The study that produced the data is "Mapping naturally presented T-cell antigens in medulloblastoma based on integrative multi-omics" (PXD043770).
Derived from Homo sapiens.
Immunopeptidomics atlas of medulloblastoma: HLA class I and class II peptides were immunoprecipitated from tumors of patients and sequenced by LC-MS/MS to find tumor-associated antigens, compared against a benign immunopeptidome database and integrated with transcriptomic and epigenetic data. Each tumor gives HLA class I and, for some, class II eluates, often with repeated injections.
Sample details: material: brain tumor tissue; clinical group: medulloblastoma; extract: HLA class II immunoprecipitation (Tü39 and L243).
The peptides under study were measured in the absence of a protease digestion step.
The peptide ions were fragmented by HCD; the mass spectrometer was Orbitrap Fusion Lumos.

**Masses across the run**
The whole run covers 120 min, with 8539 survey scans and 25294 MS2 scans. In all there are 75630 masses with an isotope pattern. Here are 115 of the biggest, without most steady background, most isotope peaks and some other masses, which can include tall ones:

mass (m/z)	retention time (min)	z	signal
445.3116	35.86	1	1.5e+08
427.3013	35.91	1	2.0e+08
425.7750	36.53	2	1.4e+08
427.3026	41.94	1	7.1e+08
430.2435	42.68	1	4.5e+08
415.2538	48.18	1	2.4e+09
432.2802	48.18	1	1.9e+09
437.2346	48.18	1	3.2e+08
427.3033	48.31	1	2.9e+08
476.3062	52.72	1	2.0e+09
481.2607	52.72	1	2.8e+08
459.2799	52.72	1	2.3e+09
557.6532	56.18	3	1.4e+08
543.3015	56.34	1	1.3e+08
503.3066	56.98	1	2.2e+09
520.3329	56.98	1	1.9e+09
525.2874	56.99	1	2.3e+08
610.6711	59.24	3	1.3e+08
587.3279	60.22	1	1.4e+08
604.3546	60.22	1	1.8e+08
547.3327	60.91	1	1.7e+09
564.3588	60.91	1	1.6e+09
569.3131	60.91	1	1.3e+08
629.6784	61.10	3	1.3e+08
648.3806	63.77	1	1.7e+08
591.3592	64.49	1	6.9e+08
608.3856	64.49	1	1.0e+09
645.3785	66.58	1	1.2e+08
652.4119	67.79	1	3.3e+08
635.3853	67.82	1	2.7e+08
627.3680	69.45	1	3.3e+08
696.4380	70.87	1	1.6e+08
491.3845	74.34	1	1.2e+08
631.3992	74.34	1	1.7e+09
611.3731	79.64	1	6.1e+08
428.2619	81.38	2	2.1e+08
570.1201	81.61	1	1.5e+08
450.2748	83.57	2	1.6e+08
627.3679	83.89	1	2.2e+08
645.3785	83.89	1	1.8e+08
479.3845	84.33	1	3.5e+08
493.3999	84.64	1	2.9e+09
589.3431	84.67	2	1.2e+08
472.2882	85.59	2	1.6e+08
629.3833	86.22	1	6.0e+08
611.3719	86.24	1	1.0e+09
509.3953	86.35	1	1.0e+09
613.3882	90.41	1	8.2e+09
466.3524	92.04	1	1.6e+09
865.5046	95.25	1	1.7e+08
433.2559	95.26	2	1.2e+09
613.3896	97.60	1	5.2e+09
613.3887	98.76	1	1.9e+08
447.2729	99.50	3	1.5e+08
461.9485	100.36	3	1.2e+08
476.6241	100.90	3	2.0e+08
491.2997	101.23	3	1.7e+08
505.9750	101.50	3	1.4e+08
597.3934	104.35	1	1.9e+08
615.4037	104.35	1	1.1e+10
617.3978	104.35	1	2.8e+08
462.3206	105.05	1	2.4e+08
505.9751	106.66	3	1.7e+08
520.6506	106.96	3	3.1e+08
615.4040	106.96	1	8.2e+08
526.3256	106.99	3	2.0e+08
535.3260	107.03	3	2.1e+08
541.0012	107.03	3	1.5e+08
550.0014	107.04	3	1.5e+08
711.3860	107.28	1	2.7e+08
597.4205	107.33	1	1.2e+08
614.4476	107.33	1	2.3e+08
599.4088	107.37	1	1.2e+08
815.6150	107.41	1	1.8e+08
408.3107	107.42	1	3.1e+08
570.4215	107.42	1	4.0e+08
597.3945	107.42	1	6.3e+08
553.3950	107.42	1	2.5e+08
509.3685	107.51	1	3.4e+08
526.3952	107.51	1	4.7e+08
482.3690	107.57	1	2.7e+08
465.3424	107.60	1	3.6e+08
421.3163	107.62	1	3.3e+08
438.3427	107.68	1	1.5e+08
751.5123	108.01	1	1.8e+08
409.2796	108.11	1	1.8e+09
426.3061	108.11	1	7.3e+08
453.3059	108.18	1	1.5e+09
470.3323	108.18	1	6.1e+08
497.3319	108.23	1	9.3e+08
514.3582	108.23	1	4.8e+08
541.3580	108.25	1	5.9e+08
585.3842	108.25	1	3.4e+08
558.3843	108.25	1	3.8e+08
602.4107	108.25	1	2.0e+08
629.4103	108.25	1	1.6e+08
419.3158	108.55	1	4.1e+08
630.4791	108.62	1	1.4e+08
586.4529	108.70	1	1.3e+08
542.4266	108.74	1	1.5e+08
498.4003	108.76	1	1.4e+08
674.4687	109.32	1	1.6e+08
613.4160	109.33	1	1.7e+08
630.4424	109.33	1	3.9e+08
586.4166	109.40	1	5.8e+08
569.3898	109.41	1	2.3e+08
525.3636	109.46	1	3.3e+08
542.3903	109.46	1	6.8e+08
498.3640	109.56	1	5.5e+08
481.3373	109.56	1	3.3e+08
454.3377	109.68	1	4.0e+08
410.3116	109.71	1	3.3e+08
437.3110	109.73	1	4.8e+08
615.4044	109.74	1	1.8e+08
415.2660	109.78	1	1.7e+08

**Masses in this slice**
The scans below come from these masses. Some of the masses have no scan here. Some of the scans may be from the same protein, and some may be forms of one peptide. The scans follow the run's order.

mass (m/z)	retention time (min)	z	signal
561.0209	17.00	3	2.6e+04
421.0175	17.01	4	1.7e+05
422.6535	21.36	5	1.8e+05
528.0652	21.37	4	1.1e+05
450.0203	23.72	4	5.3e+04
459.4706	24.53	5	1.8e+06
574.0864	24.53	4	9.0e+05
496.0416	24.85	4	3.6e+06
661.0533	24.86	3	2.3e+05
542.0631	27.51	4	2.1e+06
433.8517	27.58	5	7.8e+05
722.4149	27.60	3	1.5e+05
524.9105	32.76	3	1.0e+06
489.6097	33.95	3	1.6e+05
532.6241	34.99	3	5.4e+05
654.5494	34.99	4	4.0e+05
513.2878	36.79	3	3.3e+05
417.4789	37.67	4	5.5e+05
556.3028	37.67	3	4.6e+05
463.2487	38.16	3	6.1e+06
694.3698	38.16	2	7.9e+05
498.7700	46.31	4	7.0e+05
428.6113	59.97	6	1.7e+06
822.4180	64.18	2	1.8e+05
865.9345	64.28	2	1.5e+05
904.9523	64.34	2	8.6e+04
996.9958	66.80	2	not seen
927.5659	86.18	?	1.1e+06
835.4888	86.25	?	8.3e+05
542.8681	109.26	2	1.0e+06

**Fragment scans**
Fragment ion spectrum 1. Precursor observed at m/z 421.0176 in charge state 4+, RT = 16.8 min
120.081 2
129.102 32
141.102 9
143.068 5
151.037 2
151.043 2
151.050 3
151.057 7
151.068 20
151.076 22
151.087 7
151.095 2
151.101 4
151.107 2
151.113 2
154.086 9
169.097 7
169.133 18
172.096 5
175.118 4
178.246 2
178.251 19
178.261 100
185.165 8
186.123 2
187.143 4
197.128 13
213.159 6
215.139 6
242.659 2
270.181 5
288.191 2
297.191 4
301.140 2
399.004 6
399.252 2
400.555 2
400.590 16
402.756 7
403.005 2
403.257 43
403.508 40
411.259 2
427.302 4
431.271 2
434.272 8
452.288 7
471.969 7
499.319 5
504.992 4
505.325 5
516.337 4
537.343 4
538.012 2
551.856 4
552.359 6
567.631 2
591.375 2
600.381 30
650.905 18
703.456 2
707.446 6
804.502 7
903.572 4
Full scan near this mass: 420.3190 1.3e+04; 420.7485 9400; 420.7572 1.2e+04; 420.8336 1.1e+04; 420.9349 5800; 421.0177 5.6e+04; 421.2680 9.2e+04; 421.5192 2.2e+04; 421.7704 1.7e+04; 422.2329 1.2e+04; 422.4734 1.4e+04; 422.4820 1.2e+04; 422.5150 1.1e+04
Annotated peaks:
* 175.12 = y1 +R
* 703.46 = y6
* 804.50 = y7 +T
* 402.76 = y7^2
* 903.57 = y8 +V
* 452.29 = y8^2
* 516.34 = y9^2 +K
* 551.86 = y10^2 +A
* 600.38 = y11^2 +P
* 400.59 = y11^3
* 650.91 = y12^2 +T
* 434.27 = y12^3
* 707.45 = y13^2 +L
* 471.97 = y13^3
* 504.99 = y14^3 +V
* 537.34 = y15^3 +P
* 403.26 = y15^4
* 169.10 = b2 +AP
* 591.38 = y11-H2O^2
* 151.09 = b2-H2O
* 141.10 = a2
* 297.19 = int(PAK)
* 411.26 = int(PVLT)
* 403.51 = y15^4+i
* 505.33 = y14^3+i
Candidate sequences:
  APVLTPAKVTGKSKKR 0.99
Protein: Dolichyl-diphosphooligosaccharide--protein glycosyltransferase subunit KCP2 (KRTCAP2, Q8N6L1)

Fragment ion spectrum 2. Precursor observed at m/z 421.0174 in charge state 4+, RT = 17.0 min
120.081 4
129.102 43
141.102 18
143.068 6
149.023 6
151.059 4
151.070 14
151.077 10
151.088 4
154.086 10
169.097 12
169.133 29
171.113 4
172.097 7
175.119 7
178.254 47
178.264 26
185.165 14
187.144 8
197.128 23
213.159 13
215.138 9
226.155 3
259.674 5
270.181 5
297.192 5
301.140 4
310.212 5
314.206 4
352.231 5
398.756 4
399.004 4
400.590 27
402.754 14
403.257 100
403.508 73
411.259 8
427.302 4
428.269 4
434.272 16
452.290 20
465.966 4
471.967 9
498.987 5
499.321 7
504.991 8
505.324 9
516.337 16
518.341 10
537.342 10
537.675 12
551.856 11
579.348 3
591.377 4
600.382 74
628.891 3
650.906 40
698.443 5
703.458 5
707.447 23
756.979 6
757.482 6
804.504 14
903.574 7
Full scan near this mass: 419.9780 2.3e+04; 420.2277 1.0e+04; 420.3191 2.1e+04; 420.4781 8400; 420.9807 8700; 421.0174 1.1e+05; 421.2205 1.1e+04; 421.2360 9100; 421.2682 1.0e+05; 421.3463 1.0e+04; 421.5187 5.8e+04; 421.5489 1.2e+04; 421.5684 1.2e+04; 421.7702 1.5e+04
The same precursor as scan 1 and at about the same time. Shared peaks include scan 1's y11^3, y12^2, y12^3, y13^2, y13^3, y14^3, y15^3 and y15^4.
Annotated peaks:
* 175.12 = y1 +R
* 518.34 = y4 +SKK
* 259.67 = y4^2
* 703.46 = y6 +GK
* 352.23 = y6^2
* 804.50 = y7 +T
* 402.75 = y7^2
* 903.57 = y8 +V
* 452.29 = y8^2
* 516.34 = y9^2 +K
* 551.86 = y10^2 +A
* 600.38 = y11^2 +P
* 400.59 = y11^3
* 650.91 = y12^2 +T
* 434.27 = y12^3
* 707.45 = y13^2 +L
* 471.97 = y13^3
* 756.98 = y14^2 +V
* 504.99 = y14^3
* 537.34 = y15^3 +P
* 403.26 = y15^4
* 169.10 = b2 +AP
* 579.35 = b6
* 591.38 = y11-H2O^2
* 698.44 = y13-H2O^2
* 151.09 = b2-H2O
* 141.10 = a2
* 169.13 = int(PV-CO)
* 185.17 = int(VL-CO)
* 187.14 = int(LT-CO)
* 197.13 = int(PV)
* 213.16 = int(VL)
* 215.14 = int(LT)
* 297.19 = int(PAK)
* 310.21 = int(PVL)
* 314.21 = int(VLT)
* 411.26 = int(PVLT)
* 403.51 = y15^4+i
* 505.32 = y14^3+i
* 537.68 = y15^3+i
* 757.48 = y14^2+i
Candidate sequences:
  APVLTPAKVTGKSKKR 0.99
Protein: Dolichyl-diphosphooligosaccharide--protein glycosyltransferase subunit KCP2 (KRTCAP2, Q8N6L1)

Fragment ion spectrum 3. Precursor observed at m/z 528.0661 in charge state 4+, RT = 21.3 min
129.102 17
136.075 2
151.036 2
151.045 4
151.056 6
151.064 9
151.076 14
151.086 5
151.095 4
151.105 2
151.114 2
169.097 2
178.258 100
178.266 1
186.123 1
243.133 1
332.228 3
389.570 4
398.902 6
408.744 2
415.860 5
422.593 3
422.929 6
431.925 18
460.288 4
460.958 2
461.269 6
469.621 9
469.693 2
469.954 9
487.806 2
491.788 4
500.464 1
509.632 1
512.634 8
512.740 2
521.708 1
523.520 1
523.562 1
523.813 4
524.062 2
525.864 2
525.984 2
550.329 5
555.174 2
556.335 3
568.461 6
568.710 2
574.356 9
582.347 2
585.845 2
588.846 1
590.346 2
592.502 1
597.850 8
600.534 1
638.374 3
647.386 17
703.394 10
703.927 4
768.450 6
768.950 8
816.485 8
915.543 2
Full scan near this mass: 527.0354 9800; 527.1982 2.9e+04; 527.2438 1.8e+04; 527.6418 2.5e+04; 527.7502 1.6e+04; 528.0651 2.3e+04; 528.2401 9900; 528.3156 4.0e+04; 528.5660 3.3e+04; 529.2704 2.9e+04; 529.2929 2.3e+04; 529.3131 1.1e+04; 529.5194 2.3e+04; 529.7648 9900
Annotated peaks:
* 332.23 = y3 +GKK
* 461.27 = y4 +E
* 574.36 = y5 +L
* 703.39 = y6 +E
* 816.49 = y7 +L
* 408.74 = y7^2
* 915.54 = y8 +V
* 597.85 = b11^2
* 398.90 = b11^3
* 647.39 = b12^2 +V
* 431.93 = b12^3
* 703.93 = b13^2 +L
* 469.62 = b13^3
* 768.45 = b14^2 +E
* 512.63 = b14^3
* 550.33 = b15^3 +L
* 129.10 = y1-H2O
* 588.85 = b11-H2O^2
* 638.37 = b12-H2O^2
* 523.56 = prec-H2O^4
* 523.81 = prec-NH3^4
* 469.95 = b13^3+i
* 524.06 = prec-NH3^4+i
* 768.95 = b14^2+i
Candidate sequences:
  SPKRATKKEPAVLELEGKK 0.90
Protein: Adenylyl cyclase-associated protein 1 (CAP1, Q01518)

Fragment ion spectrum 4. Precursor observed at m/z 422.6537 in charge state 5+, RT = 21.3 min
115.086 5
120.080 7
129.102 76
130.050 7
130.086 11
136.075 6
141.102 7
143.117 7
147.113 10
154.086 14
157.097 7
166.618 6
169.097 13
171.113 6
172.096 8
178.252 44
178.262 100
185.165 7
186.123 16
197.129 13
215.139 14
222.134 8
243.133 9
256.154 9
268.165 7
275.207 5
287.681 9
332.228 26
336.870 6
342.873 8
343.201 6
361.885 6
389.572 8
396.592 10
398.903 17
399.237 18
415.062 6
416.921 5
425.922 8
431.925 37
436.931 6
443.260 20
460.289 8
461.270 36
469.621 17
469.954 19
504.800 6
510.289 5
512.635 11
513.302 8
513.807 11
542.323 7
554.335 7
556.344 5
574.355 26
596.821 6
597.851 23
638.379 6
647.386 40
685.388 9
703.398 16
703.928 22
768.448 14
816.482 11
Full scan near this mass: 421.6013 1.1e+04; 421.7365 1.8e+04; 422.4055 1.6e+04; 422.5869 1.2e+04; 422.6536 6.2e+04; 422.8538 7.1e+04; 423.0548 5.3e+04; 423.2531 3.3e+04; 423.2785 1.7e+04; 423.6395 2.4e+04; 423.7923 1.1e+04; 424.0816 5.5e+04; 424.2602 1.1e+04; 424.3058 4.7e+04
The same neutral mass as scan 3, at another charge and at about the same time. Shared peaks include scan 3's b13^3, b14^2, b14^3, y3, y4, y5, y6 and y7.
Annotated peaks:
* 147.11 = y1 +K
* 275.21 = y2 +K
* 332.23 = y3 +G
* 166.62 = y3^2
* 461.27 = y4 +E
* 574.36 = y5 +L
* 287.68 = y5^2
* 703.40 = y6 +E
* 816.48 = y7 +L
* 542.32 = y10^2 +PAV
* 361.89 = y10^3
* 157.10 = b3^2 +SPK
* 513.81 = b9^2
* 342.87 = b9^3
* 597.85 = b11^2 +PA
* 398.90 = b11^3
* 647.39 = b12^2 +V
* 431.93 = b12^3
* 703.93 = b13^2 +L
* 469.62 = b13^3
* 768.45 = b14^2 +E
* 512.64 = b14^3
* 129.10 = y1-H2O
* 130.09 = y1-NH3
* 443.26 = y4-H2O
* 222.13 = y4-H2O^2
* 556.34 = y5-H2O
* 685.39 = y6-H2O
* 343.20 = y6-H2O^2
* 504.80 = b9-H2O^2
* 638.38 = b12-H2O^2
* 141.10 = int(PA-CO)
* 143.12 = int(AV-CO)
* 169.10 = int(PA)
* 171.11 = int(AV)
* 186.12 = int(GK)
* 215.14 = int(LE-CO)
* 243.13 = int(LE)
* 268.17 = int(PAV)
* 510.29 = int(PAVLE)
* 399.24 = b11^3+i
* 469.95 = b13^3+i
Candidate sequences:
  SPKRATKKEPAVLELEGKK 0.99
Protein: Adenylyl cyclase-associated protein 1 (CAP1, Q01518)

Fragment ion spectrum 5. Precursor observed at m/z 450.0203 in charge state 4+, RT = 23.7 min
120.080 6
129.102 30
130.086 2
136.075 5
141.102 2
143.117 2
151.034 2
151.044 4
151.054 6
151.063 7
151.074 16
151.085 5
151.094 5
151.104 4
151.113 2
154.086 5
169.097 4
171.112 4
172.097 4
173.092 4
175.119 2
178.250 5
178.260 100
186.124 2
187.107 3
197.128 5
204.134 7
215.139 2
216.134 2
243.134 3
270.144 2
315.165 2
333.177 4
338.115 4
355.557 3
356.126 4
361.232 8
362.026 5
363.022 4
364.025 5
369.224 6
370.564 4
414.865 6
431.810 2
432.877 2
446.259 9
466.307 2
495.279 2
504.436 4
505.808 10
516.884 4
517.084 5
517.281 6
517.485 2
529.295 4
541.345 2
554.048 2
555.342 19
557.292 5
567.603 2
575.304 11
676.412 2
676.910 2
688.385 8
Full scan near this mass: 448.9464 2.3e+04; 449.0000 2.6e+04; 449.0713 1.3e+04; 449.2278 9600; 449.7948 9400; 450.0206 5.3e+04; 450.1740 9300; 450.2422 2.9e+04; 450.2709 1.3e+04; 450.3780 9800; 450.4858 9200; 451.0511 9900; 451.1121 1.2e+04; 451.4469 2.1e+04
Annotated peaks:
* 204.13 = y2 +GK
* 333.18 = y3 +E
* 446.26 = y4 +L
* 575.30 = y5 +E
* 688.39 = y6 +L
* 505.81 = b9^2
* 555.34 = b10^2 +V
* 370.56 = b10^3
* 676.41 = b12^2 +LE
* 129.10 = y1-H2O
* 130.09 = y1-NH3
* 186.12 = y2-H2O
* 187.11 = y2-NH3
* 315.17 = y3-H2O
* 557.29 = y5-H2O
* 676.91 = b12^2+i
Candidate sequences:
  KRATKKEPAVLELEGK 0.90
Protein: Adenylyl cyclase-associated protein 1 (CAP1, Q01518)

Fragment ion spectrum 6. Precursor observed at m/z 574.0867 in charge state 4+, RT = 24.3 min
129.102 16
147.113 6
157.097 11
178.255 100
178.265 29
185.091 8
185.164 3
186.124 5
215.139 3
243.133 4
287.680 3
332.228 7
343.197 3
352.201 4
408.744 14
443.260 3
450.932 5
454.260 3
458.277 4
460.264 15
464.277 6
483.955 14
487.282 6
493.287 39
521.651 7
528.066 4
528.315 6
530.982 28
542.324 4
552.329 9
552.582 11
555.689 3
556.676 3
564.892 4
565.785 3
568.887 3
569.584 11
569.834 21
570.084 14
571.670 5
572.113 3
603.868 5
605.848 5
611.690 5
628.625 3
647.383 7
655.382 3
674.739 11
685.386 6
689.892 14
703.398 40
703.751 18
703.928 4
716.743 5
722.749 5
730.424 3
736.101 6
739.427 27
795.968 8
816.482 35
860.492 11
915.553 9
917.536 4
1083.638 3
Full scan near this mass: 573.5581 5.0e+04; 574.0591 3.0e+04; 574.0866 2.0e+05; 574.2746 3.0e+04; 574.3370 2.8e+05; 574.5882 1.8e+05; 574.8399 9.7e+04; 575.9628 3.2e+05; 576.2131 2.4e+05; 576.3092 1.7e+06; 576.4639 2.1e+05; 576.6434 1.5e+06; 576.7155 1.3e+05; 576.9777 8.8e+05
Relative to scan 3, the neutral mass is about 184.08 Da heavier. Shared peaks include that scan's y3, y6, y7, y7^2 and y8. Shifted by that mass, divided by the ion's charge: scan 3's b11^2 to 689.89 (b13^2 here), b11^3 to 460.26 (b13^3 here), b12^2 to 739.43 (b14^2 here), b12^3 to 493.29 (b14^3 here), b13^2 to 795.97 (b15^2 here).
Annotated peaks:
* 147.11 = y1 +K
* 332.23 = y3 +GK
* 287.68 = y5^2 +LE
* 703.40 = y6 +E
* 352.20 = y6^2
* 816.48 = y7 +L
* 408.74 = y7^2
* 915.55 = y8 +V
* 458.28 = y8^2
* 1083.64 = y10 +PA
* 542.32 = y10^2
* 674.74 = y18^3
* 703.75 = y19^3 +S
* 528.07 = y19^4
* 736.10 = y20^3 +P
* 552.33 = y20^4
* 185.09 = b2 +SP
* 605.85 = b11^2
* 689.89 = b13^2 +PA
* 460.26 = b13^3
* 739.43 = b14^2 +V
* 493.29 = b14^3
* 795.97 = b15^2 +L
* 530.98 = b15^3
* 860.49 = b16^2 +E
* 611.69 = b17^3 +L
* 129.10 = y1-H2O
* 443.26 = y4-H2O
* 685.39 = y6-H2O
* 343.20 = y6-H2O^2
* 730.42 = b14-H2O^2
* 157.10 = a2
* 569.58 = prec-H2O^4
* 569.83 = prec-NH3^4
* 186.12 = int(GK)
* 215.14 = int(LE-CO)
* 243.13 = int(LE)
* 528.32 = y19^4+i
* 552.58 = y20^4+i
* 570.08 = prec-NH3^4+i
Candidate sequences:
  SPSPKRATKKEPAVLELEGKK 0.99
Protein: Adenylyl cyclase-associated protein 1 (CAP1, Q01518)

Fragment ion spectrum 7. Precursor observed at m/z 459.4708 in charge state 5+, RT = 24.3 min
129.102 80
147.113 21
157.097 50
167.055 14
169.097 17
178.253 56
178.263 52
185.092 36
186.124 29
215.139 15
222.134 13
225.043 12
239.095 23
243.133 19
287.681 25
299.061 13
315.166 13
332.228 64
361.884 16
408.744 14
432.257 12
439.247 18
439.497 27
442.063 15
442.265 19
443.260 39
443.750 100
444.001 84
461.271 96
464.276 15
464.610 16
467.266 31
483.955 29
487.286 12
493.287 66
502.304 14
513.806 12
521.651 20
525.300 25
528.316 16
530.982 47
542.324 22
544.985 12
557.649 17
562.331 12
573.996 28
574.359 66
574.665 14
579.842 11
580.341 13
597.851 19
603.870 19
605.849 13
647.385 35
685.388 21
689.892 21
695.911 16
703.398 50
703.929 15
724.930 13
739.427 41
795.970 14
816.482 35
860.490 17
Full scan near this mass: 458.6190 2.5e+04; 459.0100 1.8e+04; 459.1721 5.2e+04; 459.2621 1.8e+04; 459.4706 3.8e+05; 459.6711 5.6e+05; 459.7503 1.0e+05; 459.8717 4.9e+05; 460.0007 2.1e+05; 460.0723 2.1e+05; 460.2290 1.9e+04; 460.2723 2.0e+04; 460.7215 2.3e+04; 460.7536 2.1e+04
Same neutral mass as scan 6, at another charge and at about the same time. Shared peaks include that scan's b16^2, y1, y3, y5^2, y6, y7, y7^2 and y10^2.
Annotated peaks:
* 147.11 = y1 +K
* 332.23 = y3 +GK
* 461.27 = y4 +E
* 574.36 = y5 +L
* 287.68 = y5^2
* 703.40 = y6 +E
* 816.48 = y7 +L
* 408.74 = y7^2
* 542.32 = y10^2 +PAV
* 361.88 = y10^3
* 442.06 = y20^5
* 185.09 = b2 +SP
* 605.85 = b11^2
* 689.89 = b13^2 +PA
* 739.43 = b14^2 +V
* 493.29 = b14^3
* 795.97 = b15^2 +L
* 530.98 = b15^3
* 860.49 = b16^2 +E
* 574.00 = b16^3
* 129.10 = y1-H2O
* 443.26 = y4-H2O
* 222.13 = y4-H2O^2
* 685.39 = y6-H2O
* 157.10 = a2
* 169.10 = int(PA)
* 186.12 = int(GK)
* 215.14 = int(LE-CO)
* 243.13 = int(LE)
* 315.17 = int(EGK)
* 487.29 = int(TKKE)
* 442.27 = y20^5+i
Candidate sequences:
  SPSPKRATKKEPAVLELEGKK 0.90
Protein: Adenylyl cyclase-associated protein 1 (CAP1, Q01518)

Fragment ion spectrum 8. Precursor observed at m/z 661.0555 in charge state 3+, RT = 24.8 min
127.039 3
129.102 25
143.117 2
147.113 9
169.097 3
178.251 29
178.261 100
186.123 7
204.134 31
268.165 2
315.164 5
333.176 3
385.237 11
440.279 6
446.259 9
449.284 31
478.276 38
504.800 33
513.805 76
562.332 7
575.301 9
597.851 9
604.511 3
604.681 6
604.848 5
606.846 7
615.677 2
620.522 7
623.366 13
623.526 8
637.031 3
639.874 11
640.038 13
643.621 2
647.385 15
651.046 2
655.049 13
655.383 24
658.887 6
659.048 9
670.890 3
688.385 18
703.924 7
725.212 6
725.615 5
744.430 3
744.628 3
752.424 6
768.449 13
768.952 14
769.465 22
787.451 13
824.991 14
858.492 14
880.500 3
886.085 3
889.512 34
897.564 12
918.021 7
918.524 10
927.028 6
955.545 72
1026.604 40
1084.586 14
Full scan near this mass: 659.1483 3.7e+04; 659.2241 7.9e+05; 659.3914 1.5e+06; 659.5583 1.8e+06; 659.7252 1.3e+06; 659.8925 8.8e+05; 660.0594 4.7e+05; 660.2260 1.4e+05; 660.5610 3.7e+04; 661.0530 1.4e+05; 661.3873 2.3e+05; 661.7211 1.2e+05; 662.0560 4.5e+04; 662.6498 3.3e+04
Relative to scan 4, this peptide measures about 128.09 Da lighter. Shared peaks include that scan's b9^2, b11^2, b12^2, b13^2, b14^2 and y1. Moved by the same mass: that scan's y3 to 204.13 (y2 here), y4 to 333.18 (y3 here), y5 to 446.26 (y4 here), y6 to 575.30 (y5 here), y7 to 688.39 (y6 here).
Annotated peaks:
* 147.11 = y1 +K
* 204.13 = y2 +G
* 333.18 = y3 +E
* 446.26 = y4 +L
* 575.30 = y5 +E
* 688.39 = y6 +L
* 787.45 = y7 +V
* 858.49 = y8 +A
* 955.55 = y9 +P
* 478.28 = y9^2
* 1084.59 = y10 +E
* 606.85 = y11^2 +K
* 670.89 = y12^2 +K
* 769.47 = b7
* 385.24 = b7^2
* 897.56 = b8 +K
* 449.28 = b8^2
* 1026.60 = b9 +E
* 513.81 = b9^2
* 562.33 = b10^2 +P
* 597.85 = b11^2 +A
* 647.39 = b12^2 +V
* 703.92 = b13^2 +L
* 768.45 = b14^2 +E
* 824.99 = b15^2 +L
* 889.51 = b16^2 +E
* 918.02 = b17^2 +G
* 129.10 = y1-H2O
* 186.12 = y2-H2O
* 315.16 = y3-H2O
* 623.37 = b6-H2O
* 440.28 = b8-H2O^2
* 504.80 = b9-H2O^2
* 880.50 = b16-H2O^2
* 655.05 = prec-H2O^3
* 655.38 = prec-NH3^3
* 169.10 = int(PA)
* 268.17 = int(PAV)
* 768.95 = b14^2+i
* 918.52 = b17^2+i
Candidate sequences:
  SPKRATKKEPAVLELEGK 0.99
Protein: Adenylyl cyclase-associated protein 1 (CAP1, Q01518)

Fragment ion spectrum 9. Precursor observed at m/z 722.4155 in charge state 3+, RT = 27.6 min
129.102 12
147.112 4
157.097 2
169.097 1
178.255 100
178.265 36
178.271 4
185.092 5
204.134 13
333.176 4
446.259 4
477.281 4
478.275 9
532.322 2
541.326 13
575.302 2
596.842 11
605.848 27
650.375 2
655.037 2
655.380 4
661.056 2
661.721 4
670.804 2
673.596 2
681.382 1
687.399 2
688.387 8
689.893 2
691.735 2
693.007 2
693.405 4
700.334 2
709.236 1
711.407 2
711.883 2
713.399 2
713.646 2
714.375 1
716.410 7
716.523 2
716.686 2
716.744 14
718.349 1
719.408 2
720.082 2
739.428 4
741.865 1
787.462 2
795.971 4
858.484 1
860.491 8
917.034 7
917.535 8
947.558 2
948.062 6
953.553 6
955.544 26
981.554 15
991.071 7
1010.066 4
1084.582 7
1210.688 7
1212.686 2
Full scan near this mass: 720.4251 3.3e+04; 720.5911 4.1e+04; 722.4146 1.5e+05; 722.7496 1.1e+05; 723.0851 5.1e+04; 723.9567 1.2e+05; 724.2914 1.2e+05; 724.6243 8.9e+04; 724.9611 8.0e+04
Against scan 7, the neutral mass is about 128.09 Da lighter. Shared peaks include scan 7's b2, b11^2, b13^2, b14^2, b15^2, b16^2 and y1. Shifted by that mass: scan 7's y3 to 204.13 (y2 here), y4 to 333.18 (y3 here), y5 to 446.26 (y4 here), y6 to 575.30 (y5 here), y7 to 688.39 (y6 here).
Annotated peaks:
* 147.11 = y1 +K
* 204.13 = y2 +G
* 333.18 = y3 +E
* 446.26 = y4 +L
* 575.30 = y5 +E
* 688.39 = y6 +L
* 787.46 = y7 +V
* 858.48 = y8 +A
* 955.54 = y9 +P
* 478.28 = y9^2
* 1084.58 = y10 +E
* 1212.69 = y11 +K
* 947.56 = y17^2
* 991.07 = y18^2 +S
* 661.06 = y18^3
* 693.41 = y19^3 +P
* 185.09 = b2 +SP
* 953.55 = b9
* 477.28 = b9^2
* 541.33 = b10^2 +K
* 1210.69 = b11 +E
* 605.85 = b11^2
* 689.89 = b13^2 +PA
* 739.43 = b14^2 +V
* 795.97 = b15^2 +L
* 860.49 = b16^2 +E
* 917.03 = b17^2 +L
* 981.55 = b18^2 +E
* 1010.07 = b19^2 +G
* 129.10 = y1-H2O
* 532.32 = b10-H2O^2
* 596.84 = b11-H2O^2
* 681.38 = b13-NH3^2
* 157.10 = a2
* 716.41 = prec-H2O^3
* 716.74 = prec-NH3^3
* 169.10 = int(PA)
* 917.54 = b17^2+i
Candidate sequences:
  SPSPKRATKKEPAVLELEGK 0.99
Protein: Adenylyl cyclase-associated protein 1 (CAP1, Q01518)

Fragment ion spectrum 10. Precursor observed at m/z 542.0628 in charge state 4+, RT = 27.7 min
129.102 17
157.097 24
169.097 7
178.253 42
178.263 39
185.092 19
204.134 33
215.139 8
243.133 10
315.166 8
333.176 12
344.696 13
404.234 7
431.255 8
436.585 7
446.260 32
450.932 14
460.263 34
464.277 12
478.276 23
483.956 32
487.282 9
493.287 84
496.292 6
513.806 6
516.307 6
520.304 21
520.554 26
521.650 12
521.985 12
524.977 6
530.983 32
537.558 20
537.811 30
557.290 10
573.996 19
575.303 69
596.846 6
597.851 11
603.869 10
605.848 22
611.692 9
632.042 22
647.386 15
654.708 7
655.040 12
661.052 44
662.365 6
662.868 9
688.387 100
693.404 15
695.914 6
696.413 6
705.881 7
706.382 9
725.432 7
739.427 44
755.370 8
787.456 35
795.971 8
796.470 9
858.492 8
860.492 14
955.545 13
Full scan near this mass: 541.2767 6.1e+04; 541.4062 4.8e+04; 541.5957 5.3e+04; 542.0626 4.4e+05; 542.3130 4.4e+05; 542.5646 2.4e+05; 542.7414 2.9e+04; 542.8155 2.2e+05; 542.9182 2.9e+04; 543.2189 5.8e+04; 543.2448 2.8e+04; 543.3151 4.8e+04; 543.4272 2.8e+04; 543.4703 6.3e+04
Same neutral mass as scan 9, in a different charge state and at about the same time. Shared peaks include that scan's y5, y6, y7, y8, y9, y9^2, y18^3 and y19^3.
Annotated peaks:
* 204.13 = y2 +GK
* 333.18 = y3 +E
* 446.26 = y4 +L
* 575.30 = y5 +E
* 688.39 = y6 +L
* 344.70 = y6^2
* 787.46 = y7 +V
* 858.49 = y8 +A
* 955.55 = y9 +P
* 478.28 = y9^2
* 632.04 = y17^3
* 661.05 = y18^3 +S
* 693.40 = y19^3 +P
* 520.30 = y19^4
* 185.09 = b2 +SP
* 605.85 = b11^2
* 404.23 = b11^3
* 436.59 = b12^3 +P
* 460.26 = b13^3 +A
* 739.43 = b14^2 +V
* 493.29 = b14^3
* 795.97 = b15^2 +L
* 530.98 = b15^3
* 860.49 = b16^2 +E
* 574.00 = b16^3
* 611.69 = b17^3 +L
* 654.71 = b18^3 +E
* 129.10 = y1-H2O
* 315.17 = y3-H2O
* 557.29 = y5-H2O
* 596.85 = b11-H2O^2
* 157.10 = a2
* 537.56 = prec-H2O^4
* 537.81 = prec-NH3^4
* 169.10 = int(PA)
* 215.14 = int(LE-CO)
* 243.13 = int(LE)
* 520.55 = y19^4+i
* 655.04 = b18^3+i
* 796.47 = b15^2+i
Candidate sequences:
  SPSPKRATKKEPAVLELEGK 0.99
Protein: Adenylyl cyclase-associated protein 1 (CAP1, Q01518)

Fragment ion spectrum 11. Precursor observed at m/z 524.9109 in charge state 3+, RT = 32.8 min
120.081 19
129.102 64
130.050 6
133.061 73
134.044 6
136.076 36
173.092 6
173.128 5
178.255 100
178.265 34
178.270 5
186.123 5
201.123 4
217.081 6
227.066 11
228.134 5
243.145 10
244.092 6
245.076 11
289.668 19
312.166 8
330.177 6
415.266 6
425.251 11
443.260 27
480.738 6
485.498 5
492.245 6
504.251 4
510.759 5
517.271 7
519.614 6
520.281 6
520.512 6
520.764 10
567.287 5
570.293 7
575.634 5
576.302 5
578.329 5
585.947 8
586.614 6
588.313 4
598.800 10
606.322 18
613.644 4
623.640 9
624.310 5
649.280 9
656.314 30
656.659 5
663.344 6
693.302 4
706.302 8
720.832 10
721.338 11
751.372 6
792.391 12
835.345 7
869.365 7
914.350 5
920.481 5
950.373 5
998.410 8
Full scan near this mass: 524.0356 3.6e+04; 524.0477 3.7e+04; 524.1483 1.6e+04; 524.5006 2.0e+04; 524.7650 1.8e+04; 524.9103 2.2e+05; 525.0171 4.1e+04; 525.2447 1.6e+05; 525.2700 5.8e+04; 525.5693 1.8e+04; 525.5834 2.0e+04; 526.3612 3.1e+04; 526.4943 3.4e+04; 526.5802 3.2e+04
Annotated peaks:
* 133.06 = y1 +N
* 243.15 = b3 +GGK
* 330.18 = b4 +S
* 443.26 = b5 +I
* 606.32 = b6 +Y
* 663.34 = b7 +G
* 792.39 = b8 +E
* 920.48 = b9 +K
* 598.80 = b11^2 +FE
* 656.31 = b12^2 +D
* 720.83 = b13^2 +E
* 244.09 = y2-H2O
* 245.08 = y2-NH3
* 950.37 = y8-NH3
* 312.17 = b4-H2O
* 425.25 = b5-H2O
* 588.31 = b6-H2O
* 415.27 = a5
* 578.33 = a6
* 173.13 = int(SI-CO)
* 186.12 = int(GK)
* 201.12 = int(SI)
* 120.08 = F immonium
* 136.08 = Y immonium
* 721.34 = b13^2+i
Candidate sequences:
  GGKSIYGEKFEDEN 0.99
Protein: Peptidyl-prolyl cis-trans isomerase A (PPIA, P62937)

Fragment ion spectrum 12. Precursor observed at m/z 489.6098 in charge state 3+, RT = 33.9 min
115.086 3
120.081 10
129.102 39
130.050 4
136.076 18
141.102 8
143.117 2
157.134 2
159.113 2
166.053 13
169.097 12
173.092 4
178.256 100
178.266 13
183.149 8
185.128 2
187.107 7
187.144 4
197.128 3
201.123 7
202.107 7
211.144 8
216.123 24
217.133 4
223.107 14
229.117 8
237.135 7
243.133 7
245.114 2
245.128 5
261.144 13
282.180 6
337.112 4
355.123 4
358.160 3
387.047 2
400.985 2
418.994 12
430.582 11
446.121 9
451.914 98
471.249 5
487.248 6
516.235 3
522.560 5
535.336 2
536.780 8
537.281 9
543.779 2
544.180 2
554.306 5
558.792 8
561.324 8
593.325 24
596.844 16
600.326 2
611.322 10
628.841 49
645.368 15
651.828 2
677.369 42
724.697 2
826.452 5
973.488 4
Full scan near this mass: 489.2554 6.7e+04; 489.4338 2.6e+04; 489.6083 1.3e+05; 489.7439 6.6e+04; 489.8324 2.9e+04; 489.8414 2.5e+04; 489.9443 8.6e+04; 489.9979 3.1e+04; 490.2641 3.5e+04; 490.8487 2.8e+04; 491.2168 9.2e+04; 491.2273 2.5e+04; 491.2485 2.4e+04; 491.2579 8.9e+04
Annotated peaks:
* 261.14 = y2 +IE
* 554.31 = y4 +HR
* 611.32 = y5 +G
* 826.45 = y7 +SK
* 973.49 = y8 +M(ox)
* 487.25 = y8^2
* 536.78 = y9^2 +V
* 593.33 = y10^2 +L
* 628.84 = y11^2 +A
* 677.37 = y12^2 +P
* 451.91 = y12^3
* 211.14 = b2 +LP
* 282.18 = b3 +A
* 130.05 = y1-H2O
* 243.13 = y2-H2O
* 537.28 = y4-NH3
* 561.32 = y10-CH4SO^2
* 596.84 = y11-CH4SO^2
* 645.37 = y12-CH4SO^2
* 183.15 = a2
Candidate sequences:
  LPALVM(ox)SKGHRIE 0.99
Protein: Large ribosomal subunit protein uL4 (RPL4, P36578)

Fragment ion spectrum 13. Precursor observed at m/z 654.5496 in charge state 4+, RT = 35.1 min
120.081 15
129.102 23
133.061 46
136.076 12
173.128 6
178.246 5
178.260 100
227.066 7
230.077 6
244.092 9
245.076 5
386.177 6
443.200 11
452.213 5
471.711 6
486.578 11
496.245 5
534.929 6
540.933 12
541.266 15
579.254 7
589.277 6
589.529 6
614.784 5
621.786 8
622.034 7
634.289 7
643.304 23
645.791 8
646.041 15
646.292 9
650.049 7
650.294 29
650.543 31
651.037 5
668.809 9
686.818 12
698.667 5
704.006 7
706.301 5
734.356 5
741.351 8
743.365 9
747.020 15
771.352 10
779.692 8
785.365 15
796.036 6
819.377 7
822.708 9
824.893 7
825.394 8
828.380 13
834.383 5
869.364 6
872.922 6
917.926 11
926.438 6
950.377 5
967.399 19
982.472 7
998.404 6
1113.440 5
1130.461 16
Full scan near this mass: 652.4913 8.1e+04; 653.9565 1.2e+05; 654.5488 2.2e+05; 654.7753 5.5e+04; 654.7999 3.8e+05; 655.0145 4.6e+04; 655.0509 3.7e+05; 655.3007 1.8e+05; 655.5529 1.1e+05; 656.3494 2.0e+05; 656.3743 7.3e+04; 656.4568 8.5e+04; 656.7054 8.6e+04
Annotated peaks:
* 133.06 = y1 +N
* 967.40 = y8
* 1130.46 = y9 +Y
* 796.04 = y21^3
* 834.38 = y22^3 +D
* 230.08 = b3 +GGD
* 634.29 = b6 +FTR
* 771.35 = b7 +H
* 386.18 = b7^2
* 443.20 = b8^2 +N
* 471.71 = b9^2 +G
* 579.25 = b12^2 +TGG
* 643.30 = b13^2 +K
* 686.82 = b14^2 +S
* 743.37 = b15^2 +I
* 824.89 = b16^2 +Y
* 917.93 = b18^2 +GE
* 704.01 = b20^3 +KF
* 747.02 = b21^3 +E
* 785.37 = b22^3 +D
* 828.38 = b23^3 +E
* 244.09 = y2-H2O
* 245.08 = y2-NH3
* 950.38 = y8-NH3
* 1113.44 = y9-NH3
* 734.36 = b15-H2O^2
* 650.05 = prec-H2O^4
* 650.29 = prec-NH3^4
* 120.08 = F immonium
* 136.08 = Y immonium
* 650.54 = prec-NH3^4+i
* 825.39 = b16^2+i
Candidate sequences:
  GGDFTRHNGTGGKSIYGEKFEDEN 0.99
Protein: Peptidyl-prolyl cis-trans isomerase A (PPIA, P62937)

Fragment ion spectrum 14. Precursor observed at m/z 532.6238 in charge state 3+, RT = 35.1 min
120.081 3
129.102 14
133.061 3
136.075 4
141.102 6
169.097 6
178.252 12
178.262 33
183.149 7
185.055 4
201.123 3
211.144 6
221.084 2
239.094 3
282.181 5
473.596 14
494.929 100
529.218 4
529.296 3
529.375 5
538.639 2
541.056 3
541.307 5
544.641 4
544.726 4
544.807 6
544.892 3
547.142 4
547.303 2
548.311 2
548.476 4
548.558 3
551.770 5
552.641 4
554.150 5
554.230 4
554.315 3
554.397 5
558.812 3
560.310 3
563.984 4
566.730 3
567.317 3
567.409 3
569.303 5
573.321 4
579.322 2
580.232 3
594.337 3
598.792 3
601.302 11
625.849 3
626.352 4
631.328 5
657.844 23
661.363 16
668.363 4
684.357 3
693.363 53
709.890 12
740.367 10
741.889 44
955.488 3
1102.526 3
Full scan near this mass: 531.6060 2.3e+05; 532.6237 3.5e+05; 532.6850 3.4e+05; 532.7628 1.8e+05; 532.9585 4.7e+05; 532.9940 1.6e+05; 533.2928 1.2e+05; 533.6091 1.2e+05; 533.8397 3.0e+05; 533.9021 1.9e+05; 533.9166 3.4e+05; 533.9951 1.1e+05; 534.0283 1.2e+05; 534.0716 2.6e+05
Relative to scan 12, this peptide measures about 129.04 Da heavier. Shared peaks include that scan's b2 and b3. Moved by the same mass, divided by the ion's charge: that scan's y5 to 740.37 (y6 here), y7 to 955.49 (y8 here), y8 to 1102.53 (y9 here), y8^2 to 551.77 (y9^2 here), y9^2 to 601.30 (y10^2 here).
Annotated peaks:
* 740.37 = y6
* 955.49 = y8 +SK
* 1102.53 = y9 +M(ox)
* 551.77 = y9^2
* 601.30 = y10^2 +V
* 657.84 = y11^2 +L
* 693.36 = y12^2 +A
* 741.89 = y13^2 +P
* 494.93 = y13^3
* 211.14 = b2 +LP
* 282.18 = b3 +A
* 569.30 = y10-CH4SO^2
* 625.85 = y11-CH4SO^2
* 661.36 = y12-CH4SO^2
* 684.36 = y12-H2O^2
* 709.89 = y13-CH4SO^2
* 183.15 = a2
* 626.35 = y11-CH4SO^2+i
Candidate sequences:
  LPALVM(ox)SKGHRIEE 0.99
Protein: Large ribosomal subunit protein uL4 (RPL4, P36578)

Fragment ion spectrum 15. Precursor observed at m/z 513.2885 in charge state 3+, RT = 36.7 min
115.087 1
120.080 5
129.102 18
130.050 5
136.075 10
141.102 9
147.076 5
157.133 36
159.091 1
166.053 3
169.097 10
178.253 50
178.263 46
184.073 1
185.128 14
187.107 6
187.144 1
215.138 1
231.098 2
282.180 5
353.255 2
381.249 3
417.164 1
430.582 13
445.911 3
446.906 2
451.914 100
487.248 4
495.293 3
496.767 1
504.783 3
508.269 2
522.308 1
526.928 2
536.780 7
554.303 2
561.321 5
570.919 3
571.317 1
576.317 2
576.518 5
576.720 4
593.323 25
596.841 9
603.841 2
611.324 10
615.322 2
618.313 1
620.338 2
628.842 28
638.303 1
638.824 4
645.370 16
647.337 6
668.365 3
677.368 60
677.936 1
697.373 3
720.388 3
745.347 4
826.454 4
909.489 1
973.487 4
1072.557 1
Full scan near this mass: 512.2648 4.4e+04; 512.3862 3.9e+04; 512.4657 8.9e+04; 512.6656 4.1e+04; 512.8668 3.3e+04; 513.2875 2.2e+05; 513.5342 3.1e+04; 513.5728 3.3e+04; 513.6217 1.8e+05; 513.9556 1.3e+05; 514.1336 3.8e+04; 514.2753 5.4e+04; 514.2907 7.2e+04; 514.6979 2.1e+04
Against scan 12, the neutral mass is about 71.04 Da heavier. Shared peaks include that scan's y7, y8, y8^2, y9^2, y10^2, y11^2, y12^2 and y12^3. Shifted by that mass: that scan's b2 to 282.18 (b3 here).
Annotated peaks:
* 554.30 = y4
* 611.32 = y5 +G
* 826.45 = y7 +SK
* 973.49 = y8 +M(ox)
* 487.25 = y8^2
* 1072.56 = y9 +V
* 536.78 = y9^2
* 593.32 = y10^2 +L
* 628.84 = y11^2 +A
* 677.37 = y12^2 +P
* 451.91 = y12^3
* 185.13 = b2 +AL
* 282.18 = b3 +P
* 130.05 = y1-H2O
* 909.49 = y8-CH4SO
* 504.78 = y9-CH4SO^2
* 561.32 = y10-CH4SO^2
* 596.84 = y11-CH4SO^2
* 645.37 = y12-CH4SO^2
* 668.37 = y12-H2O^2
* 157.13 = a2
* 381.25 = int(PALV)
Candidate sequences:
  ALPALVM(ox)SKGHRIE 0.99
Protein: Large ribosomal subunit protein uL4 (RPL4, P36578)

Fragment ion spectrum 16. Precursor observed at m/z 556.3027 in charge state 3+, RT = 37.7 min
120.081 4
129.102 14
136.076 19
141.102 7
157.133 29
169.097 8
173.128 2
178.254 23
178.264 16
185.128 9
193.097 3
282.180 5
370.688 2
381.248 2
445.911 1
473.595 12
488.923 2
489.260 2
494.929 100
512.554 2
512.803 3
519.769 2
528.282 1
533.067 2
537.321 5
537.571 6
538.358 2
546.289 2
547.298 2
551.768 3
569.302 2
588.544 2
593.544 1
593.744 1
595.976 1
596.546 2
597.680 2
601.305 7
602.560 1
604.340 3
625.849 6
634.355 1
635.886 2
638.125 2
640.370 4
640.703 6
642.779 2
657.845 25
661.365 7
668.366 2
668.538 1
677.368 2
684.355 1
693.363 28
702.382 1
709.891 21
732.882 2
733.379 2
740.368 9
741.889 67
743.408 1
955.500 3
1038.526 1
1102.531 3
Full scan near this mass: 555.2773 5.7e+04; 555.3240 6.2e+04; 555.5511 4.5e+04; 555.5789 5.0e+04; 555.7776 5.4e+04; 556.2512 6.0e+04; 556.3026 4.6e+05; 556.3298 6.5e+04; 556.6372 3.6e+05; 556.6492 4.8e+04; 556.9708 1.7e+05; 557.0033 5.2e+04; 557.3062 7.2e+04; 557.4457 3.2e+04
Relative to scan 14, this peptide measures about 71.04 Da heavier. The peaks in common include that scan's y8, y9, y9^2, y10^2, y11^2, y12^2, y13^2 and y13^3. Moved by the same mass: that scan's b2 to 282.18 (b3 here).
Annotated peaks:
* 546.29 = y4
* 740.37 = y6 +GH
* 370.69 = y6^2
* 955.50 = y8 +SK
* 1102.53 = y9 +M(ox)
* 551.77 = y9^2
* 601.31 = y10^2 +V
* 657.85 = y11^2 +L
* 693.36 = y12^2 +A
* 741.89 = y13^2 +P
* 494.93 = y13^3
* 185.13 = b2 +AL
* 282.18 = b3 +P
* 528.28 = y4-H2O
* 1038.53 = y9-CH4SO
* 519.77 = y9-CH4SO^2
* 569.30 = y10-CH4SO^2
* 625.85 = y11-CH4SO^2
* 661.37 = y12-CH4SO^2
* 684.36 = y12-H2O^2
* 709.89 = y13-CH4SO^2
* 732.88 = y13-H2O^2
* 733.38 = y13-NH3^2
* 157.13 = a2
* 381.25 = int(PALV)
Candidate sequences:
  ALPALVM(ox)SKGHRIEE 0.99
Protein: Large ribosomal subunit protein uL4 (RPL4, P36578)

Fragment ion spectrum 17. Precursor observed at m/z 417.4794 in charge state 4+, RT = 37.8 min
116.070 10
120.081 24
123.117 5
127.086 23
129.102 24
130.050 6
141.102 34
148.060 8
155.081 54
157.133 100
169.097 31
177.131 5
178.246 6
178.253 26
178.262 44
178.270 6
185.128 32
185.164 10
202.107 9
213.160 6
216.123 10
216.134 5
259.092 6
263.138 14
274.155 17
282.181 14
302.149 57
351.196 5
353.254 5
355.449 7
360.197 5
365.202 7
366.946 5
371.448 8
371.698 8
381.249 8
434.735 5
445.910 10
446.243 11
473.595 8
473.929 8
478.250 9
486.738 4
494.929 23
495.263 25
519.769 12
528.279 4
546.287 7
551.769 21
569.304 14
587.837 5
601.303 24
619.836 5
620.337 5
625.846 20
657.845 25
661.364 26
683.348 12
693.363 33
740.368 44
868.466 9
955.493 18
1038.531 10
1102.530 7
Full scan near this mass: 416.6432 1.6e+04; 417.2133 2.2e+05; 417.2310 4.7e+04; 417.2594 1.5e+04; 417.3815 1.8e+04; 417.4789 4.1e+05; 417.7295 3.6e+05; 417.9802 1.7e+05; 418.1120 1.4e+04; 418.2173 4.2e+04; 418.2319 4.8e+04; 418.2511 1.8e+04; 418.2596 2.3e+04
Same neutral mass as scan 16, in a different charge state and at about the same time. Shared peaks include that scan's y6, y8, y9, y9^2, y10^2, y11^2, y12^2 and y13^3.
Annotated peaks:
* 148.06 = y1 +E
* 546.29 = y4 +RIE
* 683.35 = y5 +H
* 740.37 = y6 +G
* 868.47 = y7 +K
* 434.74 = y7^2
* 955.49 = y8 +S
* 478.25 = y8^2
* 1102.53 = y9 +M(ox)
* 551.77 = y9^2
* 601.30 = y10^2 +V
* 657.85 = y11^2 +L
* 693.36 = y12^2 +A
* 494.93 = y13^3 +P
* 371.45 = y13^4
* 185.13 = b2 +AL
* 282.18 = b3 +P
* 130.05 = y1-H2O
* 259.09 = y2-H2O
* 528.28 = y4-H2O
* 1038.53 = y9-CH4SO
* 519.77 = y9-CH4SO^2
* 569.30 = y10-CH4SO^2
* 625.85 = y11-CH4SO^2
* 661.36 = y12-CH4SO^2
* 157.13 = a2
* 360.20 = int(LVM(ox))
* 381.25 = int(PALV)
* 371.70 = y13^4+i
* 495.26 = y13^3+i
Candidate sequences:
  ALPALVM(ox)SKGHRIEE 0.99
Protein: Large ribosomal subunit protein uL4 (RPL4, P36578)

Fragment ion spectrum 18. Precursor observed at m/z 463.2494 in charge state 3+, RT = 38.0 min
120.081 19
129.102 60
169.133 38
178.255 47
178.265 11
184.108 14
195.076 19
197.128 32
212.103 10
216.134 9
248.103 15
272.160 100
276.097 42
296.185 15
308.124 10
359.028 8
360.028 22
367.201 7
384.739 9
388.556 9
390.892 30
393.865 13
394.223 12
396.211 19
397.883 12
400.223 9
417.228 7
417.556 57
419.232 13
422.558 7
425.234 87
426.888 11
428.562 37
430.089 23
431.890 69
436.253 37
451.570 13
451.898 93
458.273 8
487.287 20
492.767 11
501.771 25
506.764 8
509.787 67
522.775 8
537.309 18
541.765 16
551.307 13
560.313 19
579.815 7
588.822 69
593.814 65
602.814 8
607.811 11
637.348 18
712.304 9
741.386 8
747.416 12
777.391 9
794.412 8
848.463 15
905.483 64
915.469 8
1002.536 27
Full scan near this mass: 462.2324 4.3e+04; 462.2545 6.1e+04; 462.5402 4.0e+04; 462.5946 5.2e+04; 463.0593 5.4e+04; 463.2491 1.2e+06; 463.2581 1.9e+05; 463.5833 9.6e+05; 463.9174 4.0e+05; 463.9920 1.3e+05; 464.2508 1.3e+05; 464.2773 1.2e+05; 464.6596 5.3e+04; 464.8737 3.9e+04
Annotated peaks:
* 272.16 = y3 +PVG
* 487.29 = y5 +SK
* 436.25 = y8^2 +RDL
* 509.79 = y9^2 +F
* 560.31 = y10^2 +T
* 588.82 = y11^2 +G
* 637.35 = y12^2 +P
* 425.23 = y12^3
* 212.10 = b2 +NP
* 551.31 = y10-H2O^2
* 579.82 = y11-H2O^2
* 195.08 = b2-NH3
* 184.11 = a2
* 120.08 = F immonium
Candidate sequences:
  NPGTFRDLSKPVG 0.99
Protein: Protein FAN (NSMAF, Q92636)

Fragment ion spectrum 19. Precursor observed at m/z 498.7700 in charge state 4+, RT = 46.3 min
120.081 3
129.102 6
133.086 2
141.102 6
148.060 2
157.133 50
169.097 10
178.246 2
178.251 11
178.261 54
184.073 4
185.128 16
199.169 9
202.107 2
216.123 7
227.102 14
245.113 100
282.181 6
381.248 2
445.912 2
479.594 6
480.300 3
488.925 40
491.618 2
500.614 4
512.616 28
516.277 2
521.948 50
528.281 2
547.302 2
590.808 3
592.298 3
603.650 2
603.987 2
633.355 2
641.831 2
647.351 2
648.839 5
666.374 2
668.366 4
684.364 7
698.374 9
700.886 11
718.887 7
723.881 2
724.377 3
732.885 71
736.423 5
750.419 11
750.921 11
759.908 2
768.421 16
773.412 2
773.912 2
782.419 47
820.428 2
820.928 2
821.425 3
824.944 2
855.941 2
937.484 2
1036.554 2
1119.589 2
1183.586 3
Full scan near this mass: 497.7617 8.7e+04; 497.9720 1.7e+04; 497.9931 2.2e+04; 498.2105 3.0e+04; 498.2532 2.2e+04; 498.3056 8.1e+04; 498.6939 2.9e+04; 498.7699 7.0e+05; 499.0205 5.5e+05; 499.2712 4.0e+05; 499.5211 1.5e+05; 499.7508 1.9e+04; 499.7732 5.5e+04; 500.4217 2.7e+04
Relative to scan 17, this peptide measures about 325.16 Da heavier. Recurring here: scan 17's b2, b3 and y1. Moved by the same mass, divided by the ion's charge: that scan's y11^2 to 820.43 (y14^2 here), y12^2 to 855.94 (y15^2 here).
Annotated peaks:
* 148.06 = y1 +E
* 245.11 = y2 +P
* 820.43 = y14^2
* 855.94 = y15^2 +A
* 185.13 = b2 +AL
* 282.18 = b3 +P
* 824.94 = b15^2
* 227.10 = y2-H2O
* 157.13 = a2
* 381.25 = int(PALV)
* 528.28 = int(PALVM(ox))
* 820.93 = y14^2+i
* 821.43 = y14^2+2i
Candidate sequences:
  ALPALVM(ox)SKGHRIEEVPE 0.90
Protein: Large ribosomal subunit protein uL4 (RPL4, P36578)

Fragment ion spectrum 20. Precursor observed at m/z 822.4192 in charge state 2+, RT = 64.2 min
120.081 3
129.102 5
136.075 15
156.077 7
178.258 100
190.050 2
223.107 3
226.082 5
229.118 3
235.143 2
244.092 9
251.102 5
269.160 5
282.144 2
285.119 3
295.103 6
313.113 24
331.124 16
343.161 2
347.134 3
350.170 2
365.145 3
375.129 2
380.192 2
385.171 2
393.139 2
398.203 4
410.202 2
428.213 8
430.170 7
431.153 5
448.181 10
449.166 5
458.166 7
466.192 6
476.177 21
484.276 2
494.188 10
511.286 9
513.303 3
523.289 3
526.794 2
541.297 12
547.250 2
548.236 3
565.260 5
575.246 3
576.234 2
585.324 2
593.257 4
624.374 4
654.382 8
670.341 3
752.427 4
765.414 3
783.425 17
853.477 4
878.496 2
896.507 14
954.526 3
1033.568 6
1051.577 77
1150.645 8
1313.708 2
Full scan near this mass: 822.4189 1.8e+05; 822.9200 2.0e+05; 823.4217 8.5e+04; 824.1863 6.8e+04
Annotated peaks:
* 156.08 = y1 +H
* 269.16 = y2 +I
* 398.20 = y3 +E
* 511.29 = y4 +I
* 624.37 = y5 +I
* 752.43 = y7 +GA
* 853.48 = y8 +T
* 954.53 = y9 +T
* 1051.58 = y10 +P
* 1150.65 = y11 +V
* 1313.71 = y12 +Y
* 244.09 = b2 +EN
* 331.12 = b3 +S
* 494.19 = b4 +Y
* 593.26 = b5 +V
* 380.19 = y3-H2O
* 1033.57 = y10-H2O
* 226.08 = b2-H2O
* 313.11 = b3-H2O
* 476.18 = b4-H2O
* 575.25 = b5-H2O
* 576.23 = b5-NH3
* 466.19 = a4
* 565.26 = a5
* 223.11 = int(SY-CO)
* 251.10 = int(SY)
* 347.13 = int(NSY-H2O)
* 350.17 = int(SYV)
* 365.15 = int(NSY)
* 428.21 = int(PTTGA)
* 541.30 = int(PTTGAI)
* 136.08 = Y immonium
Candidate sequences:
  ENSYVPTTGAIIEIH 0.99
Protein: Seipin (BSCL2, Q96G97)

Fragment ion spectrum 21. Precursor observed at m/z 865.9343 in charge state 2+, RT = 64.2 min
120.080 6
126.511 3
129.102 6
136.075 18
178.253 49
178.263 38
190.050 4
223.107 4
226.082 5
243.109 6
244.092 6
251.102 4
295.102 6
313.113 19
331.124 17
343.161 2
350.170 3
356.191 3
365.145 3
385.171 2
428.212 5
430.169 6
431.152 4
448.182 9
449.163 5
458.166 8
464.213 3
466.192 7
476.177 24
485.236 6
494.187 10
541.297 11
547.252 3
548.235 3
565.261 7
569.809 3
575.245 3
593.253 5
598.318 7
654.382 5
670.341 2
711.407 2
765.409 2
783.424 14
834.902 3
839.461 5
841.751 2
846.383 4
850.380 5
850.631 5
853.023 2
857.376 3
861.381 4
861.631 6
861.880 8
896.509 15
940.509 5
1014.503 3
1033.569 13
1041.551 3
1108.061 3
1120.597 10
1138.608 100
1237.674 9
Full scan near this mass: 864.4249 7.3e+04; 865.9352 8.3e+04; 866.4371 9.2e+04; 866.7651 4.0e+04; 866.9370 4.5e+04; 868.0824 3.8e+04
Against scan 20, this peptide measures about 87.03 Da heavier. Shared peaks include scan 20's b2, b3, b4 and b5. Shifted by that mass: that scan's y1 to 243.11 (y2 here), y2 to 356.19 (y3 here), y3 to 485.24 (y4 here), y4 to 598.32 (y5 here), y5 to 711.41 (y6 here).
Annotated peaks:
* 243.11 = y2 +HS
* 356.19 = y3 +I
* 485.24 = y4 +E
* 598.32 = y5 +I
* 711.41 = y6 +I
* 839.46 = y8 +GA
* 940.51 = y9 +T
* 1041.55 = y10 +T
* 1138.61 = y11 +P
* 569.81 = y11^2
* 1237.67 = y12 +V
* 244.09 = b2 +EN
* 331.12 = b3 +S
* 494.19 = b4 +Y
* 593.25 = b5 +V
* 1120.60 = y11-H2O
* 226.08 = b2-H2O
* 313.11 = b3-H2O
* 476.18 = b4-H2O
* 575.25 = b5-H2O
* 466.19 = a4
* 565.26 = a5
* 223.11 = int(SY-CO)
* 251.10 = int(SY)
* 350.17 = int(SYV)
* 365.15 = int(NSY)
* 428.21 = int(PTTGA)
* 464.21 = int(NSYV)
* 541.30 = int(PTTGAI)
* 136.08 = Y immonium
Candidate sequences:
  ENSYVPTTGAIIEIHS 0.99
Protein: Seipin (BSCL2, Q96G97)

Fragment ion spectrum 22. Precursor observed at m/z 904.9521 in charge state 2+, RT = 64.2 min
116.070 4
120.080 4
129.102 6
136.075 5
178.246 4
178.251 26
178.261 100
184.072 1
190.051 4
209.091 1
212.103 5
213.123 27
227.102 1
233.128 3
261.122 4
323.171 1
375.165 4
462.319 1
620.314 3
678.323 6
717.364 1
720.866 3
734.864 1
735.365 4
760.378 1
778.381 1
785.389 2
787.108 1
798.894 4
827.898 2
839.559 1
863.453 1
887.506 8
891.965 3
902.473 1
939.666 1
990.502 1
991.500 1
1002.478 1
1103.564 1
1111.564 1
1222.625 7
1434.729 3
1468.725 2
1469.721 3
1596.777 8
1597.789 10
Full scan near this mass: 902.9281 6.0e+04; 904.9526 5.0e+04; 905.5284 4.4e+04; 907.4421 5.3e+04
Annotated peaks:
* 116.07 = y1 +P
* 213.12 = y2 +P
* 735.37 = y7
* 990.50 = y10 +GTP
* 1103.56 = y11 +L
* 1434.73 = y14 +PSF
* 261.12 = b2 +YP
* 375.17 = b3 +N
* 678.32 = b13^2
* 1468.73 = b14 +I
* 734.86 = b14^2
* 1596.78 = b15 +Q
* 798.89 = b15^2
* 323.17 = y3-H2O
* 717.36 = y7-H2O
* 233.13 = a2
* 620.31 = int(PSHGIQ)
* 120.08 = F immonium
* 136.08 = Y immonium
* 991.50 = y10+i
* 1469.72 = b14+i
* 1597.79 = b15+i
Candidate sequences:
  YPNPSFLGTPSHGIQPP 0.99
Protein: Nuclear pore complex protein Nup155 (NUP155, O75694)

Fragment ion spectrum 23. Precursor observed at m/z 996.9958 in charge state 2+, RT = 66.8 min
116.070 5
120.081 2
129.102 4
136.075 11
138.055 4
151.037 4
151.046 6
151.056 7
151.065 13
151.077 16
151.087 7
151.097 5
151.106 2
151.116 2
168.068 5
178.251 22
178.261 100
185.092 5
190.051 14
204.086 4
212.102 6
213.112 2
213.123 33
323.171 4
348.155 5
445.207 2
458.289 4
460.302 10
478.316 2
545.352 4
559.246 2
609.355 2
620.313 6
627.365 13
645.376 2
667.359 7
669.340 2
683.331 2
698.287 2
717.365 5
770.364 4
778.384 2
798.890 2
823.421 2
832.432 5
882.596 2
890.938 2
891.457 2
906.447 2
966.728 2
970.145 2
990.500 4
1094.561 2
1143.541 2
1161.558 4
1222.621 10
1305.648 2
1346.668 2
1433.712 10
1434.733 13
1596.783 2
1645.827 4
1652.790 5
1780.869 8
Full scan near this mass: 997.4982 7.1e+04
Compared with scan 22, the neutral mass is about 184.09 Da heavier. Recurring here: scan 22's y1, y2, y10 and y14. Shifted by that mass, divided by the ion's charge: scan 22's b2 to 445.21 (b4 here), b3 to 559.25 (b5 here), b13^2 to 770.36 (b15^2 here), b14 to 1652.79 (b16 here), b15 to 1780.87 (b17 here).
Annotated peaks:
* 116.07 = y1 +P
* 213.12 = y2 +P
* 832.43 = y8
* 990.50 = y10 +GT
* 669.34 = y13^2 +SFL
* 1434.73 = y14 +P
* 1645.83 = y16 +PN
* 823.42 = y16^2
* 185.09 = b2 +SP
* 348.16 = b3 +Y
* 445.21 = b4 +P
* 559.25 = b5 +N
* 1161.56 = b11
* 770.36 = b15^2
* 1652.79 = b16 +I
* 1780.87 = b17 +Q
* 890.94 = b17^2
* 323.17 = y3-H2O
* 717.37 = y7-H2O
* 1143.54 = b11-H2O
* 620.31 = int(PSHGIQ)
* 120.08 = F immonium
* 136.08 = Y immonium
Candidate sequences:
  SPYPNPSFLGTPSHGIQPP 0.99
Protein: Nuclear pore complex protein Nup155 (NUP155, O75694)

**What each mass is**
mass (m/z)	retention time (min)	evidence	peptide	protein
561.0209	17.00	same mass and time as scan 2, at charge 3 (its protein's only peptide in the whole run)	APVLTPAKVTGKSKKR	KRTCAP2 (rests on one peptide)
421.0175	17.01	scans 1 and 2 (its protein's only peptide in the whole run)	APVLTPAKVTGKSKKR	KRTCAP2 (rests on one peptide)
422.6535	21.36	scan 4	SPKRATKKEPAVLELEGKK	CAP1
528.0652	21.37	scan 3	SPKRATKKEPAVLELEGKK	CAP1
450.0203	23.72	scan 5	KRATKKEPAVLELEGK	CAP1
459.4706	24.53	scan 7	SPSPKRATKKEPAVLELEGKK	CAP1
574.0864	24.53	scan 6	SPSPKRATKKEPAVLELEGKK	CAP1
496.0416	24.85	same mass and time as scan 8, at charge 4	SPKRATKKEPAVLELEGK	CAP1
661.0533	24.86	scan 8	SPKRATKKEPAVLELEGK	CAP1
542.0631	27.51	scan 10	SPSPKRATKKEPAVLELEGK	CAP1
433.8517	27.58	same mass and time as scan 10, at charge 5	SPSPKRATKKEPAVLELEGK	CAP1
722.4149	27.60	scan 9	SPSPKRATKKEPAVLELEGK	CAP1
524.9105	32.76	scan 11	GGKSIYGEKFEDEN	PPIA
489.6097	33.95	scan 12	LPALVM(ox)SKGHRIE	RPL4
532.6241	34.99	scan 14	LPALVM(ox)SKGHRIEE	RPL4
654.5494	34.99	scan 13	GGDFTRHNGTGGKSIYGEKFEDEN	PPIA
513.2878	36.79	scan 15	ALPALVM(ox)SKGHRIE	RPL4
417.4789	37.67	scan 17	ALPALVM(ox)SKGHRIEE	RPL4
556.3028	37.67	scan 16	ALPALVM(ox)SKGHRIEE	RPL4
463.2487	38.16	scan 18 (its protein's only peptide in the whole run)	NPGTFRDLSKPVG	NSMAF (rests on one peptide)
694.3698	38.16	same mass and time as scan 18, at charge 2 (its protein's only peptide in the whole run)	NPGTFRDLSKPVG	NSMAF (rests on one peptide)
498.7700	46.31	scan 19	ALPALVM(ox)SKGHRIEEVPE	RPL4
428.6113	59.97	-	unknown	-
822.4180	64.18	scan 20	ENSYVPTTGAIIEIH	BSCL2
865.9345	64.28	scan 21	ENSYVPTTGAIIEIHS	BSCL2
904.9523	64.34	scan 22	YPNPSFLGTPSHGIQPP	NUP155
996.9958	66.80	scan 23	SPYPNPSFLGTPSHGIQPP	NUP155
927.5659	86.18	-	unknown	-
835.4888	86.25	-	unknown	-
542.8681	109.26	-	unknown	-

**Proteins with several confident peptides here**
- Scans 3, 4, 5, 6, 7, 8, 9 and 10: 5 peptides of Adenylyl cyclase-associated protein 1 (CAP1, Q01518). These scans cover residues 308-328 of its 475 residues.
- Scans 11 and 13: 2 peptides of Peptidyl-prolyl cis-trans isomerase A (PPIA, P62937). These scans cover residues 64-87 of its 165 residues.
- Scans 12, 14, 15, 16, 17 and 19: 5 peptides of Large ribosomal subunit protein uL4 (RPL4, P36578). These scans cover residues 132-149 of its 427 residues.
- Scans 20 and 21: 2 peptides of Seipin (BSCL2, Q96G97). These scans cover residues 189-204 of its 398 residues.
- Scans 22 and 23: 2 peptides of Nuclear pore complex protein Nup155 (NUP155, O75694). These scans cover residues 612-630 of its 1391 residues.